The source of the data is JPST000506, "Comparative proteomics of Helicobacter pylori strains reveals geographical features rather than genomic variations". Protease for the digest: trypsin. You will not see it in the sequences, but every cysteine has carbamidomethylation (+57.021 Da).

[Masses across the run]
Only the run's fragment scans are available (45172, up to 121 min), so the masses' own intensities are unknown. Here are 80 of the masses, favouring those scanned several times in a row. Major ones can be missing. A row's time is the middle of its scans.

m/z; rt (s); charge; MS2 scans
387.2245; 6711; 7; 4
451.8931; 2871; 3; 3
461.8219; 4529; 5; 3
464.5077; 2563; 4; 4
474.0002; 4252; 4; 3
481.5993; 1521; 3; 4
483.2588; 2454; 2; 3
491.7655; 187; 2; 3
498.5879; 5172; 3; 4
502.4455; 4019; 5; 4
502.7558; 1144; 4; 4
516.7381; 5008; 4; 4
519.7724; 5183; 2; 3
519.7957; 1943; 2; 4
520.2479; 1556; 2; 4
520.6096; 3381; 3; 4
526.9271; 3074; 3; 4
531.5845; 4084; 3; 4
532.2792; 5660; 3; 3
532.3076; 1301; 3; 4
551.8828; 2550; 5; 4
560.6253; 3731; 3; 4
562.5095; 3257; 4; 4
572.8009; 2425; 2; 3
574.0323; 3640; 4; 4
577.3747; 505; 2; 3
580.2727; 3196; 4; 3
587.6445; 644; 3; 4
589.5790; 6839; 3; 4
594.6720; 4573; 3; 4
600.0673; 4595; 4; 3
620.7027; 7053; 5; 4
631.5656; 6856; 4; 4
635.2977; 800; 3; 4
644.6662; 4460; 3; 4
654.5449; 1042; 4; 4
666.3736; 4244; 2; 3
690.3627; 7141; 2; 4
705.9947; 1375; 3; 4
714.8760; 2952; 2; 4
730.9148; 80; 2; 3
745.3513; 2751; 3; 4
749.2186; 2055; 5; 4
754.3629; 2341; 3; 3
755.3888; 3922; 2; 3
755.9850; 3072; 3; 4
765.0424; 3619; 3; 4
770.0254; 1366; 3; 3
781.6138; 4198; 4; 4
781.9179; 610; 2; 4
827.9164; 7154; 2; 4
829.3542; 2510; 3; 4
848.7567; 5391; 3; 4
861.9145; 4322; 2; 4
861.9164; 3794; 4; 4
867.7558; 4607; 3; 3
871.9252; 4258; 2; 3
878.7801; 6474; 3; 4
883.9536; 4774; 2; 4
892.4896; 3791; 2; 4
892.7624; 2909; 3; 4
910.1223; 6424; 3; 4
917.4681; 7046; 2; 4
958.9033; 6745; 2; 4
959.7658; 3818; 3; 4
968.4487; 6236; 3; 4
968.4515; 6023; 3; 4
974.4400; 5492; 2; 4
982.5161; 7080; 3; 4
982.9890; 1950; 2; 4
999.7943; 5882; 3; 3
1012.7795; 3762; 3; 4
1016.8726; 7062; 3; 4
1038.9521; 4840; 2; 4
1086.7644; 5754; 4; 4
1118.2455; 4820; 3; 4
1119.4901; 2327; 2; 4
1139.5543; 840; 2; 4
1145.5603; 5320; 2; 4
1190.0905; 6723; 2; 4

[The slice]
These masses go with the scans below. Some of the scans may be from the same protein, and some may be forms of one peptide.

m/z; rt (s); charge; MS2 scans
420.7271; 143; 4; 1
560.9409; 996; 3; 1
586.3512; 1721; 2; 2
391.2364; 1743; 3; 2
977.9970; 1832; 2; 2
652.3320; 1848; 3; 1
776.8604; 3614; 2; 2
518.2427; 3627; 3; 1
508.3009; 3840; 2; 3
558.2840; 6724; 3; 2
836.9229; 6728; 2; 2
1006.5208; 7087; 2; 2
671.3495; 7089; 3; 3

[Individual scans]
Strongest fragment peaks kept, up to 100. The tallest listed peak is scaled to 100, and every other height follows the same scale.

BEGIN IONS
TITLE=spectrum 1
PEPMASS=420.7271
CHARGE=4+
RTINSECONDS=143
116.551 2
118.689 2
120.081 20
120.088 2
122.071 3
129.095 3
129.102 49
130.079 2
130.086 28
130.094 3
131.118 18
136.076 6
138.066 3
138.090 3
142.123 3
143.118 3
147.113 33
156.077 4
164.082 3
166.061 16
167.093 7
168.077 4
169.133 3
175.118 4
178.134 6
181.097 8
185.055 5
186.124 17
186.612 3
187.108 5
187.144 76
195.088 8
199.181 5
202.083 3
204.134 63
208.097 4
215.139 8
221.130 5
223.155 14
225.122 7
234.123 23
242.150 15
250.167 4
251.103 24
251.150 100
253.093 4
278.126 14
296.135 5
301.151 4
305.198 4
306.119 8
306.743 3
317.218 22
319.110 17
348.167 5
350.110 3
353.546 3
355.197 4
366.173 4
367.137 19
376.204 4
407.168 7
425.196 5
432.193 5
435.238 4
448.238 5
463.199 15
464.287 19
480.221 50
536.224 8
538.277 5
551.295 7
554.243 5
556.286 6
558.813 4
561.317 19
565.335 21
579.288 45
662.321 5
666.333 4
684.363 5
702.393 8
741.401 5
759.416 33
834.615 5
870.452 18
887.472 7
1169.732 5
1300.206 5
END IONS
Candidate: LHN[+0.9840]NVTLQGHTFIGK [65%]; or LHNN[+0.9840]VTLQGHTFIGK [35%]
The peaks do not settle the modification site.
Assigned peaks, taking the likeliest candidate: imm. F at 120.081; y1-H2O at 129.102; y1-NH3 at 130.086; y1 at 147.113; internal GH-CO at 167.093; y2-H2O at 186.124; y2-NH3 at 187.108; internal TL-CO at 187.144; internal GH at 195.088; y2 at 204.134; internal TL at 215.139; a2 at 223.155; internal LQ at 242.150; b2 at 251.150; internal HN[+0.9840] at 253.093; internal GHT-H2O at 278.126; internal GHT at 296.135; y3 at 317.218; b3-H2O at 348.167; b3 at 366.173; internal HN[+0.9840]N at 367.137; y8-H2O^2 at 435.238; y4 at 464.287; b4 at 480.221; a5 at 551.295; y5 at 565.335; b5 at 579.288; b6-H2O at 662.321; y6 at 702.393; y7-H2O at 741.401; y7 at 759.416; y8-NH3 at 870.452; y8 at 887.472

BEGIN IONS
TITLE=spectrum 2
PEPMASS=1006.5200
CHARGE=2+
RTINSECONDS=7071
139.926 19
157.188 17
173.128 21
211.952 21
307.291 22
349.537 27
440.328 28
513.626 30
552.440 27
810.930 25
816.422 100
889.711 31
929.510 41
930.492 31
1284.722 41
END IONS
Candidate: YKGEYSELIIGEDNLIR [60%]
Assigned peaks: y7 at 816.422; y8 at 929.510; y11 at 1284.722

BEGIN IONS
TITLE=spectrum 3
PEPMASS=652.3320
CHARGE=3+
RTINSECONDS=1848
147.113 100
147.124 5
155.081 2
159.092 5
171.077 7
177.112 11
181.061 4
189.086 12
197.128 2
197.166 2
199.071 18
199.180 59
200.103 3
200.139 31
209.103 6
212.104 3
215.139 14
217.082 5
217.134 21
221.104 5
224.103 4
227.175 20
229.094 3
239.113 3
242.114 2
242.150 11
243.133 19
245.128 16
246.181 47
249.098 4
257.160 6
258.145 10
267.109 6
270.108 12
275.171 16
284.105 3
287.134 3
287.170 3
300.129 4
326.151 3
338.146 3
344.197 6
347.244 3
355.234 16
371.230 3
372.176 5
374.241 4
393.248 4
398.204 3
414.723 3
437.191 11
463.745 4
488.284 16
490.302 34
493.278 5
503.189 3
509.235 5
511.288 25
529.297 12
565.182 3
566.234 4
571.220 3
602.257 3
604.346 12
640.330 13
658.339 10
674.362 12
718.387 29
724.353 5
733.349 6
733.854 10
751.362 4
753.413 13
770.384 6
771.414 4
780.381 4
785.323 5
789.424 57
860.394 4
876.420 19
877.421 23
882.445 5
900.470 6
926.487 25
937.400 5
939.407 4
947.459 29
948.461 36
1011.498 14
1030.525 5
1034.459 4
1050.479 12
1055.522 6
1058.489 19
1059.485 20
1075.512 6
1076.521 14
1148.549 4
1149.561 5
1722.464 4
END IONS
Candidate: ESAKLELEEHANNPFVK [99%]
Assigned peaks: y1 at 147.113; a2 at 189.086; y3^2 at 197.128; b2-H2O at 199.071; internal AK at 200.139; internal HA at 209.103; internal NP at 212.104; internal LE-CO at 215.139; b2 at 217.082; internal PF-CO at 217.134; internal NN at 229.094; internal EH-CO at 239.113; internal LE at 243.133; internal PF at 245.128; y2 at 246.181; internal EH-H2O at 249.098; internal EH at 267.109; b3-H2O at 270.108; internal SAK at 287.170; internal ANN at 300.129; internal EHA at 338.146; internal PFV at 344.197; internal KLE at 371.230; internal ELE at 372.176; y3 at 393.248; b4-H2O at 398.204; internal HANN at 437.191; y8^2 at 463.745; y4 at 490.302; internal LEEH at 509.235; b5-H2O at 511.288; b5 at 529.297; y5 at 604.346; b6-H2O at 640.330; b6 at 658.339; y6 at 718.387; b13^2 at 733.349; b13^2 iso1 at 733.854; b7-H2O at 753.413; y7 at 789.424; b8 at 900.470; y8 at 926.487; b9-H2O at 1011.498; y9 at 1055.522; b10-H2O at 1148.549; b10-H2O iso1 at 1149.561
Probable second peptide in the scan: LLQASDWNVQK (2+), giving b2 at 227.175; y2 at 275.171; b3 at 355.234; y3 at 374.241; y4 at 488.284; y5 at 674.362; y7 at 876.420; y8 at 947.459; y9 at 1075.512

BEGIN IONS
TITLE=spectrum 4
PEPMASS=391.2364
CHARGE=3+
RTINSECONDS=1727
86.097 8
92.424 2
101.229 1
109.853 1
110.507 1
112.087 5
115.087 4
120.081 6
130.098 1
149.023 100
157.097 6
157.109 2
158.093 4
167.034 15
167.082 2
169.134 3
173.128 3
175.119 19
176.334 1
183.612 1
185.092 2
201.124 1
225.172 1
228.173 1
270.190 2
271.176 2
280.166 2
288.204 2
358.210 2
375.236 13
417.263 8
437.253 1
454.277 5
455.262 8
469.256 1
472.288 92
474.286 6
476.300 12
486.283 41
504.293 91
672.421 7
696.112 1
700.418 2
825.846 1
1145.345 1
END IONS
Candidate: RLFSPVPSLR [99%]
Assigned peaks: imm. L/I at 86.097; imm. R-NH3 at 112.087; imm. F at 120.081; internal SP-CO at 157.097; y1-H2O at 157.109; y1-NH3 at 158.093; internal SP-H2O at 167.082; internal SL-CO at 173.128; y1 at 175.119; internal SP at 185.092; internal SL at 201.124; b2 at 270.190; y2-NH3 at 271.176; y2 at 288.204; y3-NH3 at 358.210; y3 at 375.236; b3 at 417.263; y4-H2O at 454.277; y4-NH3 at 455.262; y4 at 472.288; a4 at 476.300; b4-H2O at 486.283; b4 at 504.293; a6 at 672.421; b6 at 700.418

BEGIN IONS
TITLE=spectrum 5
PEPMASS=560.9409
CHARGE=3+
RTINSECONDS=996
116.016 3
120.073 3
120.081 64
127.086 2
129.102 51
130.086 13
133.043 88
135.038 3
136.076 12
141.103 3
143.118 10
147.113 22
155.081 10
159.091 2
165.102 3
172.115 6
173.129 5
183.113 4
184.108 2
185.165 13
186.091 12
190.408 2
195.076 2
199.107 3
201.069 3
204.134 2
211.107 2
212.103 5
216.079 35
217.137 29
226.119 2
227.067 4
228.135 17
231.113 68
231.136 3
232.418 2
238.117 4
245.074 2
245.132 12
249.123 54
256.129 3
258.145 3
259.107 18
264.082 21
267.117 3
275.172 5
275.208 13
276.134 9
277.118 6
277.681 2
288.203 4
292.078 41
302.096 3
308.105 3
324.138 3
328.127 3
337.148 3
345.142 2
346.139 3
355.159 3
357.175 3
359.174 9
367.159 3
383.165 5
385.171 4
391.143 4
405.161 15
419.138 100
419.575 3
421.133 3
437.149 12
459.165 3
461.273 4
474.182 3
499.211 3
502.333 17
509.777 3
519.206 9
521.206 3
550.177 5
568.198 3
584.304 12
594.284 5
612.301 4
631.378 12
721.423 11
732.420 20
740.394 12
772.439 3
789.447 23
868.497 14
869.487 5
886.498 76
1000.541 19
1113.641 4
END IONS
Candidate: EFCMINPGTEGGIKK [99%]
Assigned peaks: imm. F at 120.081; internal PG-CO at 127.086; y1-H2O at 129.102; y1-NH3 at 130.086; imm. C(cam) at 133.043; y1 at 147.113; internal PG at 155.081; internal NP-CO at 184.108; internal NP at 212.103; internal MI-CO at 217.137; internal IN at 228.135; internal PGT-H2O at 238.117; internal MI at 245.132; a2 at 249.123; internal PGT at 256.129; b2-H2O at 259.107; internal CM-CO at 264.082; y2 at 275.208; b2 at 277.118; internal CM at 292.078; internal FC at 308.105; internal GTEG at 345.142; internal EGGI at 357.175; internal MIN at 359.174; internal PGTE at 385.171; internal CMI at 405.161; b3-H2O at 419.138; b3 at 437.149; internal PGTEGG at 499.211; y5 at 502.333; internal CMIN at 519.206; b4-H2O at 550.177; y6 at 631.378; y7 at 732.420; y8 at 789.447; y9-H2O at 868.497; y9 at 886.498; y10 at 1000.541

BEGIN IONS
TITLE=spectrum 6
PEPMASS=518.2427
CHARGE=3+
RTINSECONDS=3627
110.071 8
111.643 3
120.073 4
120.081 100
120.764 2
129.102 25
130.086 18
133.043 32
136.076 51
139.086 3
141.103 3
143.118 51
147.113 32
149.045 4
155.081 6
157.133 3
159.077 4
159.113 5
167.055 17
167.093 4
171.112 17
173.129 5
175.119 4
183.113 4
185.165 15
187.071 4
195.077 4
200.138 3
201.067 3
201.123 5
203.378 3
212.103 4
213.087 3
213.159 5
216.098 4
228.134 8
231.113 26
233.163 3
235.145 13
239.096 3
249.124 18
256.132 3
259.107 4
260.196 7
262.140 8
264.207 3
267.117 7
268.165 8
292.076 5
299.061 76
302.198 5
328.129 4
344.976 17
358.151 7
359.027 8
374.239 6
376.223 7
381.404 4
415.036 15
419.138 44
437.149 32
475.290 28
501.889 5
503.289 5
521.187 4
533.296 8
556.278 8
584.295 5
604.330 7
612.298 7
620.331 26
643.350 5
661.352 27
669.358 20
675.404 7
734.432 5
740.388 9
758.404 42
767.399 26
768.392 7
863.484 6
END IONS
Against scan 5, the neutral mass is about 128.09 Da lighter. Recurring here: that scan's b3 and y1. Moved by the same mass: that scan's y5 to 374.239 (y4 here), y7 to 604.330 (y6 here), y8 to 661.352 (y7 here), y9 to 758.404 (y8 here).
Candidate: EFCMINPGTEGGIK [99%]
Assigned peaks: imm. F at 120.081; y1-H2O at 129.102; y1-NH3 at 130.086; imm. C(cam) at 133.043; y1 at 147.113; y3^2 at 159.113; internal GGI at 228.134; a2 at 249.124; internal PGT at 256.132; b2-H2O at 259.107; y2 at 260.196; y4 at 374.239; b3-H2O at 419.138; b3 at 437.149; y6 at 604.330; y7 at 661.352; y8-H2O at 740.388; y8 at 758.404

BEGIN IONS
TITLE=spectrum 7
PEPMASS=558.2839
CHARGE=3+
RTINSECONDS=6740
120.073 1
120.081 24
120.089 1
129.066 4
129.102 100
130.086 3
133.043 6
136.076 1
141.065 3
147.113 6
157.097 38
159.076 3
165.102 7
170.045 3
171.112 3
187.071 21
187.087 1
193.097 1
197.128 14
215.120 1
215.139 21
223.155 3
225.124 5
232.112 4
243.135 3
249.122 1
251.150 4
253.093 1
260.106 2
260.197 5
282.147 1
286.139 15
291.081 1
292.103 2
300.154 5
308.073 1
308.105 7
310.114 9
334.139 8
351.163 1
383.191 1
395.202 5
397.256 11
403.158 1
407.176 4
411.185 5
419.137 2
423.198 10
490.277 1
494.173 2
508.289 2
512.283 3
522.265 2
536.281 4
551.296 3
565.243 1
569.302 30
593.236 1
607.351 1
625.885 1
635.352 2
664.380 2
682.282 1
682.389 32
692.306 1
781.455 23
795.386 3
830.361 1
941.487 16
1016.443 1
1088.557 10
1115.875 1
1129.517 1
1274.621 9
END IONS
Candidate: GVEIGEFCVIGDHIK [99%]
Assigned peaks: imm. F at 120.081; a2 at 129.102; y1-NH3 at 130.086; imm. C(cam) at 133.043; y1 at 147.113; b2 at 157.097; internal GE-CO at 159.076; internal IG at 171.112; internal GE at 187.071; internal EI-CO at 215.139; internal HI-CO at 223.155; internal EI-H2O at 225.124; internal CV-CO at 232.112; internal EI at 243.135; internal HI at 251.150; internal DH at 253.093; internal CV at 260.106; y2 at 260.197; internal EIG-H2O at 282.147; b3 at 286.139; internal EIG at 300.154; internal FC at 308.105; internal GDH at 310.114; internal GEF at 334.139; y3 at 397.256; internal FCV at 407.176; internal IGDH at 423.198; internal GEFC at 494.173; y4 at 512.283; y5-H2O at 551.296; y5 at 569.302; y6-H2O at 664.380; y6 at 682.389; y7 at 781.455; y8 at 941.487; y9 at 1088.557; y11 at 1274.621

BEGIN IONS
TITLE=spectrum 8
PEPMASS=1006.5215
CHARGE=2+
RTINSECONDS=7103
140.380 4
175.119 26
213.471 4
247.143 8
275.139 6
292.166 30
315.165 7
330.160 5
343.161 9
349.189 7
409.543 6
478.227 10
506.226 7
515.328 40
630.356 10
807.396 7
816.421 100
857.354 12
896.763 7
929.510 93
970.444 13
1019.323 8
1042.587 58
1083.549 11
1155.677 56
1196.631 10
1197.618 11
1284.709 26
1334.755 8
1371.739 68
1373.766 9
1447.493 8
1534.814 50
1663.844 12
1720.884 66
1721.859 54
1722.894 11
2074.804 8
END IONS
Candidate: YKGEYSELIIGEDNLIR [99%]
Assigned peaks: y1 at 175.119; b2-NH3 at 275.139; b2 at 292.166; internal KGE at 315.165; internal DNL at 343.161; b3 at 349.189; b4 at 478.227; y4 at 515.328; y5 at 630.356; y7 at 816.421; b7 at 857.354; y8 at 929.510; b8 at 970.444; y9 at 1042.587; b9 at 1083.549; y10 at 1155.677; b10 at 1196.631; y11 at 1284.709; y12 at 1371.739; y13 at 1534.814; y14 at 1663.844; y15 at 1720.884

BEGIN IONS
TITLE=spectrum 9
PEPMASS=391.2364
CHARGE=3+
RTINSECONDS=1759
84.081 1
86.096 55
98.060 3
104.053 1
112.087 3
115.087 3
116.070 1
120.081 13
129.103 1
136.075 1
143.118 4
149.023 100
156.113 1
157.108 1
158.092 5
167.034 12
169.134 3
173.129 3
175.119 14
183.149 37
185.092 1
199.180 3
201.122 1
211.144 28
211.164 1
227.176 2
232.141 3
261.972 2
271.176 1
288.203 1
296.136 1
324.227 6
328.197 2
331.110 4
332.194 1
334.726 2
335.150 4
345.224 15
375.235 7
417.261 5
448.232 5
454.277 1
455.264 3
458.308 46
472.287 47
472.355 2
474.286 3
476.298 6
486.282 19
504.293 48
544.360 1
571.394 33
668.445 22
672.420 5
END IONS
The same precursor as scan 4. Recurring here: scan 4's b3, b4, y1, y2, y3 and y4.
Candidate: RLFSPVPSLR [99%]
Assigned peaks: imm. L/I at 86.096; imm. R-NH3 at 112.087; imm. F at 120.081; y1-H2O at 157.108; y1-NH3 at 158.092; y1 at 175.119; y2-NH3 at 271.176; y2 at 288.203; y3 at 375.235; b3 at 417.261; y4-H2O at 454.277; y4-NH3 at 455.264; y4 at 472.287; a4 at 476.298; b4-H2O at 486.282; b4 at 504.293
Probable second peptide in the scan: IPLIIGR (2+), giving b2 at 211.144; y2 at 232.141; b3 at 324.227; y3 at 345.224; y4 at 458.308; y5 at 571.394; y6 at 668.445

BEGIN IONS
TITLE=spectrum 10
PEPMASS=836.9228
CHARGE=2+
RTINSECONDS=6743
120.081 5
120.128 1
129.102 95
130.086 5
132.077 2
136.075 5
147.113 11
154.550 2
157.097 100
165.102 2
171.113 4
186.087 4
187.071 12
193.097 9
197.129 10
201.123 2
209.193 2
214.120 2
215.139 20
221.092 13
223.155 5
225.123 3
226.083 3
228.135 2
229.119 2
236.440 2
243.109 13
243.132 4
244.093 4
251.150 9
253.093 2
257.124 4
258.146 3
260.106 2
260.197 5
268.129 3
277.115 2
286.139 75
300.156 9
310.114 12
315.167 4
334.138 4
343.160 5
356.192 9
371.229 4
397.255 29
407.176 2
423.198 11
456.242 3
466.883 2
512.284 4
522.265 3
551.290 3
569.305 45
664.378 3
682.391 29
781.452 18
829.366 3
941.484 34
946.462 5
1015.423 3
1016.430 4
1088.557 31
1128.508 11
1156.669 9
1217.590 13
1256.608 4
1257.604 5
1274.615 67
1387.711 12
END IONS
Same neutral mass as scan 7, in a different charge state and at about the same time. The peaks in common include that scan's y3, y4, y5, y6, y7, y8, y9 and y11.
Candidate: GVEIGEFCVIGDHIK [99%]
Assigned peaks: imm. F at 120.081; a2 at 129.102; y1-NH3 at 130.086; y1 at 147.113; b2 at 157.097; internal IG at 171.113; internal GE at 187.071; internal VE-CO at 201.123; internal EI-CO at 215.139; internal HI-CO at 223.155; internal EI-H2O at 225.123; internal VE at 229.119; internal EI at 243.132; internal HI at 251.150; internal DH at 253.093; a3 at 258.146; internal CV at 260.106; y2 at 260.197; b3-H2O at 268.129; b3 at 286.139; internal EIG at 300.156; internal GDH at 310.114; internal GEF at 334.138; y3 at 397.255; internal FCV at 407.176; internal IGDH at 423.198; b5 at 456.242; y4 at 512.284; y5-H2O at 551.290; y5 at 569.305; y6-H2O at 664.378; y6 at 682.391; y7 at 781.452; y8 at 941.484; y9 at 1088.557; y10 at 1217.590; y11-H2O at 1256.608; y11-NH3 at 1257.604; y11 at 1274.615; y12 at 1387.711

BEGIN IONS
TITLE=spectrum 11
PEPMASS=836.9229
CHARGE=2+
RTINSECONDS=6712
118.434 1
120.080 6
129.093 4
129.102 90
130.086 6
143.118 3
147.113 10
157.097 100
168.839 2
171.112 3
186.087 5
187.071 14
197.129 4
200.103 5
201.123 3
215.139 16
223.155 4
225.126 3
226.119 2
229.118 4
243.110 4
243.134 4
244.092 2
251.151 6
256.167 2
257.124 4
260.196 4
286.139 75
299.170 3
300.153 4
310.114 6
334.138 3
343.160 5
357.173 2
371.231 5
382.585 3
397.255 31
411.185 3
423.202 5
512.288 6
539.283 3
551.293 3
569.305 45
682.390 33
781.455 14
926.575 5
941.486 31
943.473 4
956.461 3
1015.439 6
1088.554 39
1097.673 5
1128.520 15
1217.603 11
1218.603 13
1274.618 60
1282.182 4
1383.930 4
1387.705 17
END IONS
The same precursor as scan 10. Recurring here: scan 10's y5, y6, y7, y8, y9, y10, y11 and y12.
Candidate: GVEIGEFCVIGDHIK [99%]
Assigned peaks: imm. F at 120.080; a2 at 129.102; y1-NH3 at 130.086; internal IG-CO at 143.118; y1 at 147.113; b2 at 157.097; internal IG at 171.112; internal GE at 187.071; internal VE-CO at 201.123; internal EI-CO at 215.139; internal HI-CO at 223.155; internal VE at 229.118; internal EI at 243.134; internal HI at 251.151; y2 at 260.196; b3 at 286.139; internal EIG at 300.153; internal GDH at 310.114; internal GEF at 334.138; y3 at 397.255; internal IGDH at 423.202; y5-H2O at 551.293; y5 at 569.305; y6 at 682.390; y7 at 781.455; y8 at 941.486; y9 at 1088.554; y10 at 1217.603; y10 iso1 at 1218.603; y11 at 1274.618; y12 at 1387.705

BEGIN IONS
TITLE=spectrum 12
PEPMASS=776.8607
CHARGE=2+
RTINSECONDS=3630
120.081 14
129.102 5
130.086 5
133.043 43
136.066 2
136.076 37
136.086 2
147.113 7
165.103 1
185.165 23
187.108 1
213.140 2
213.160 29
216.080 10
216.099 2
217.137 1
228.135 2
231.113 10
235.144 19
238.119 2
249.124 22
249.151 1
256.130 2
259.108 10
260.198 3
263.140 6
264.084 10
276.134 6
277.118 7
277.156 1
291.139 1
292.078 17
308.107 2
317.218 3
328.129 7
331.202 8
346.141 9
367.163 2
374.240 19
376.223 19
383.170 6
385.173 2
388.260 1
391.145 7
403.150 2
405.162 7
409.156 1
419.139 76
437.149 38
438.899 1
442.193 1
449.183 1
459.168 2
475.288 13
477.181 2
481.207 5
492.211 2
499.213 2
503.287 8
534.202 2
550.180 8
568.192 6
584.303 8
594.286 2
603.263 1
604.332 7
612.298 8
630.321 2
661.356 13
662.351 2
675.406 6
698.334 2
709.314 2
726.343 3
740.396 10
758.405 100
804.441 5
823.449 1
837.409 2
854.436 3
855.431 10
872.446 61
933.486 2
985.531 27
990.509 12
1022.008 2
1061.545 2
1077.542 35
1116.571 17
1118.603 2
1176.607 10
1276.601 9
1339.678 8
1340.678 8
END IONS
The same neutral mass as scan 6, at another charge and at about the same time. Shared peaks include that scan's b3, y1, y2, y4, y6, y7 and y8.
Candidate: EFCMINPGTEGGIK [99%]
Assigned peaks: imm. F at 120.081; y1-H2O at 129.102; y1-NH3 at 130.086; imm. C(cam) at 133.043; y1 at 147.113; internal IN at 228.135; internal PGT-H2O at 238.119; a2 at 249.124; internal PGT at 256.130; b2-H2O at 259.108; y2 at 260.198; internal CM-CO at 264.084; b2 at 277.118; internal CM at 292.078; internal FC at 308.107; y3 at 317.218; y4 at 374.240; internal PGTE at 385.173; internal CMI at 405.162; a3 at 409.156; b3-H2O at 419.139; b3 at 437.149; internal PGTEG at 442.193; internal PGTEGG at 499.213; y5 at 503.287; b4-H2O at 550.180; b4 at 568.192; y6 at 604.332; y7 at 661.356; y8-H2O at 740.396; y8 at 758.405; y9-H2O at 854.436; y9 at 872.446; y10 at 985.531; y11 at 1116.571; y12 at 1276.601
Probable second peptide in the scan: VLYVSGEESLSQIK (2+), giving b2 at 213.160; b3 at 376.223; b4 at 475.288; y6 at 675.406; y7 at 804.441; y8 at 933.486; y9 at 990.509; b10 at 1077.542; y11 at 1176.607; y12 at 1339.678

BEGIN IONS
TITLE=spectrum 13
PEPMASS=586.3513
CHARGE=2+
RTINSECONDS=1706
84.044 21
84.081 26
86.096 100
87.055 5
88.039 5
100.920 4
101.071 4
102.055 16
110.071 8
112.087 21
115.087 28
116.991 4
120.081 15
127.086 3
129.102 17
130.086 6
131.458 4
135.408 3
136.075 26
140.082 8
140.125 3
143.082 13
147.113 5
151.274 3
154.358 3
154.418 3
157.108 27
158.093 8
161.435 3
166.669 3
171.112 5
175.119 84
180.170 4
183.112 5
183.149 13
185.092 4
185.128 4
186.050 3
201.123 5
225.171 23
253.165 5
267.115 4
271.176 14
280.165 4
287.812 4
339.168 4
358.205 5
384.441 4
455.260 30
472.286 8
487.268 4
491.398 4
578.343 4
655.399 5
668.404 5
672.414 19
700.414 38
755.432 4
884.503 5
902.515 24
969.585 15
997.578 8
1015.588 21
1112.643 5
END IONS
The same neutral mass as scan 4, at another charge and at about the same time. Shared peaks include scan 4's b6, y1 and y4.
Candidate: RLFSPVPSLR [99%]
Assigned peaks: imm. L/I at 86.096; imm. R-NH3 at 112.087; imm. F at 120.081; y1-H2O at 157.108; y1-NH3 at 158.093; y1 at 175.119; internal SL-H2O at 183.112; internal SP at 185.092; internal SL at 201.123; b2-NH3 at 253.165; y2-NH3 at 271.176; y3-NH3 at 358.205; y4-NH3 at 455.260; y4 at 472.286; b4-NH3 at 487.268; y6 at 668.404; a6 at 672.414; b6 at 700.414; y7 at 755.432; b8 at 884.503; y8 at 902.515; a9 at 969.585; b9 at 997.578; y9 at 1015.588

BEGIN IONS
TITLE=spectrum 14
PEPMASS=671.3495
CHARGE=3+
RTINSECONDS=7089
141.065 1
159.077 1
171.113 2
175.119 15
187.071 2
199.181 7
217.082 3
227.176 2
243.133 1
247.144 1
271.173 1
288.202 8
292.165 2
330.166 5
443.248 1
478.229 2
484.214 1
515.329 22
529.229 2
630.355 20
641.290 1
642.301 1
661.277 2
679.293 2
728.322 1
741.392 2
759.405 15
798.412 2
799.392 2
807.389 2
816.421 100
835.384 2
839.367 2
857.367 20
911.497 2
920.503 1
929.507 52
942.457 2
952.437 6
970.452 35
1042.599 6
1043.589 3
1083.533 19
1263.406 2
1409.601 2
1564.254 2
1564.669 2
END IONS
Same neutral mass as scan 8, at another charge and at about the same time. The peaks in common include that scan's b8, b9, y1, y4, y5, y7, y8 and y9.
Candidate: YKGEYSELIIGEDNLIR [99%]
Assigned peaks: internal GE-CO at 159.077; internal IG at 171.113; y1 at 175.119; internal GE at 187.071; internal LI-CO at 199.181; internal SE at 217.082; internal LI at 227.176; internal EL at 243.133; y2-NH3 at 271.173; y2 at 288.202; b2 at 292.165; internal SEL at 330.166; internal SELI at 443.248; b4 at 478.229; y4 at 515.329; y5 at 630.355; b5 at 641.290; b6 at 728.322; y6-H2O at 741.392; y6 at 759.405; y7-H2O at 798.412; y7-NH3 at 799.392; y7 at 816.421; b7 at 857.367; y8-H2O at 911.497; y8 at 929.507; a8 at 942.457; b8-H2O at 952.437; b8 at 970.452; y9 at 1042.599; b9 at 1083.533

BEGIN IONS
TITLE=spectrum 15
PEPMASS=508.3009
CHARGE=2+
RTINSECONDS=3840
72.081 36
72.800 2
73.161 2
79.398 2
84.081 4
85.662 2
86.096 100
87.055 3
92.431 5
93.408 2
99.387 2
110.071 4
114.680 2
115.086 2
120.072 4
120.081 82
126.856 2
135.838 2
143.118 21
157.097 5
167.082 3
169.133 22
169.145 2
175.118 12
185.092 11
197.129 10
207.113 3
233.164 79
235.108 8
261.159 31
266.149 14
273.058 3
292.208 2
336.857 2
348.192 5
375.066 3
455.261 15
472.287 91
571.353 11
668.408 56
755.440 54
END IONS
Compared with scan 4, the neutral mass is about 156.10 Da lighter. Recurring here: that scan's y1 and y4. Moved by the same mass: scan 4's b3 to 261.159 (b2 here), b4 to 348.192 (b3 here).
Candidate: LFSPVPSLR [99%]
Assigned peaks: imm. V at 72.081; imm. L/I at 86.096; imm. F at 120.081; internal SP-CO at 157.097; internal SP-H2O at 167.082; internal PV-CO at 169.133; y1 at 175.118; internal SP at 185.092; internal PV at 197.129; internal FS-CO at 207.113; a2 at 233.164; internal FS at 235.108; b2 at 261.159; b3 at 348.192; y4-NH3 at 455.261; y4 at 472.287; y5 at 571.353; y6 at 668.408; y7 at 755.440

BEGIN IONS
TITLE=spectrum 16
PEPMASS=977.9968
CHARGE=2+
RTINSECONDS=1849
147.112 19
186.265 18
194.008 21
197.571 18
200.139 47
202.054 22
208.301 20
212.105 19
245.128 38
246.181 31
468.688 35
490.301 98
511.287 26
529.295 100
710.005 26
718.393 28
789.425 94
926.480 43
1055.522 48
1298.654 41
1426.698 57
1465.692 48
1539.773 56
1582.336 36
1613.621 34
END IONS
The same neutral mass as scan 3, in a different charge state and at about the same time. The peaks in common include scan 3's b5, y1, y2, y4, y6, y7, y8 and y9.
Candidate: ESAKLELEEHANNPFVK [99%]
Assigned peaks: y1 at 147.112; internal AK at 200.139; internal NP at 212.105; internal PF at 245.128; y2 at 246.181; y4 at 490.301; b5-H2O at 511.287; b5 at 529.295; y6 at 718.393; y7 at 789.425; y8 at 926.480; y9 at 1055.522; y12 at 1426.698; b13 at 1465.692; y13 at 1539.773

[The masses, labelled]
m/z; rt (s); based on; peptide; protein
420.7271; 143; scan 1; LHN[+0.9840]NVTLQGHTFIGK (site uncertain); a variant or close relative of lpxA
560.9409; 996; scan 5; EFCMINPGTEGGIKK; lpxA
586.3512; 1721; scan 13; RLFSPVPSLR; a variant or close relative of lpxA
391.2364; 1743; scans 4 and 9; RLFSPVPSLR; a variant or close relative of lpxA
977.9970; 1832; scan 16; ESAKLELEEHANNPFVK; lpxA
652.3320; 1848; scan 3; ESAKLELEEHANNPFVK; lpxA
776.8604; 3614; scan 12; EFCMINPGTEGGIK; lpxA
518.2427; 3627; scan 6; EFCMINPGTEGGIK; lpxA
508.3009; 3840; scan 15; LFSPVPSLR; a variant or close relative of lpxA
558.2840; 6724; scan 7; GVEIGEFCVIGDHIK; a variant or close relative of lpxA
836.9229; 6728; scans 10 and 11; GVEIGEFCVIGDHIK; a variant or close relative of lpxA
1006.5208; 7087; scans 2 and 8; YKGEYSELIIGEDNLIR; lpxA
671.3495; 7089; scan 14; YKGEYSELIIGEDNLIR; lpxA

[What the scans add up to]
- Scans 1, 3, 4, 5, 6, 7, 8, 9, 10, 11, 12, 13, 14, 15 and 16: 8 peptides of Acyl-[acyl-carrier-protein]--UDP-N-acetylglucosamine O-acyltransferase (lpxA, O25927) or of its close relatives. Scan 2 may belong here too.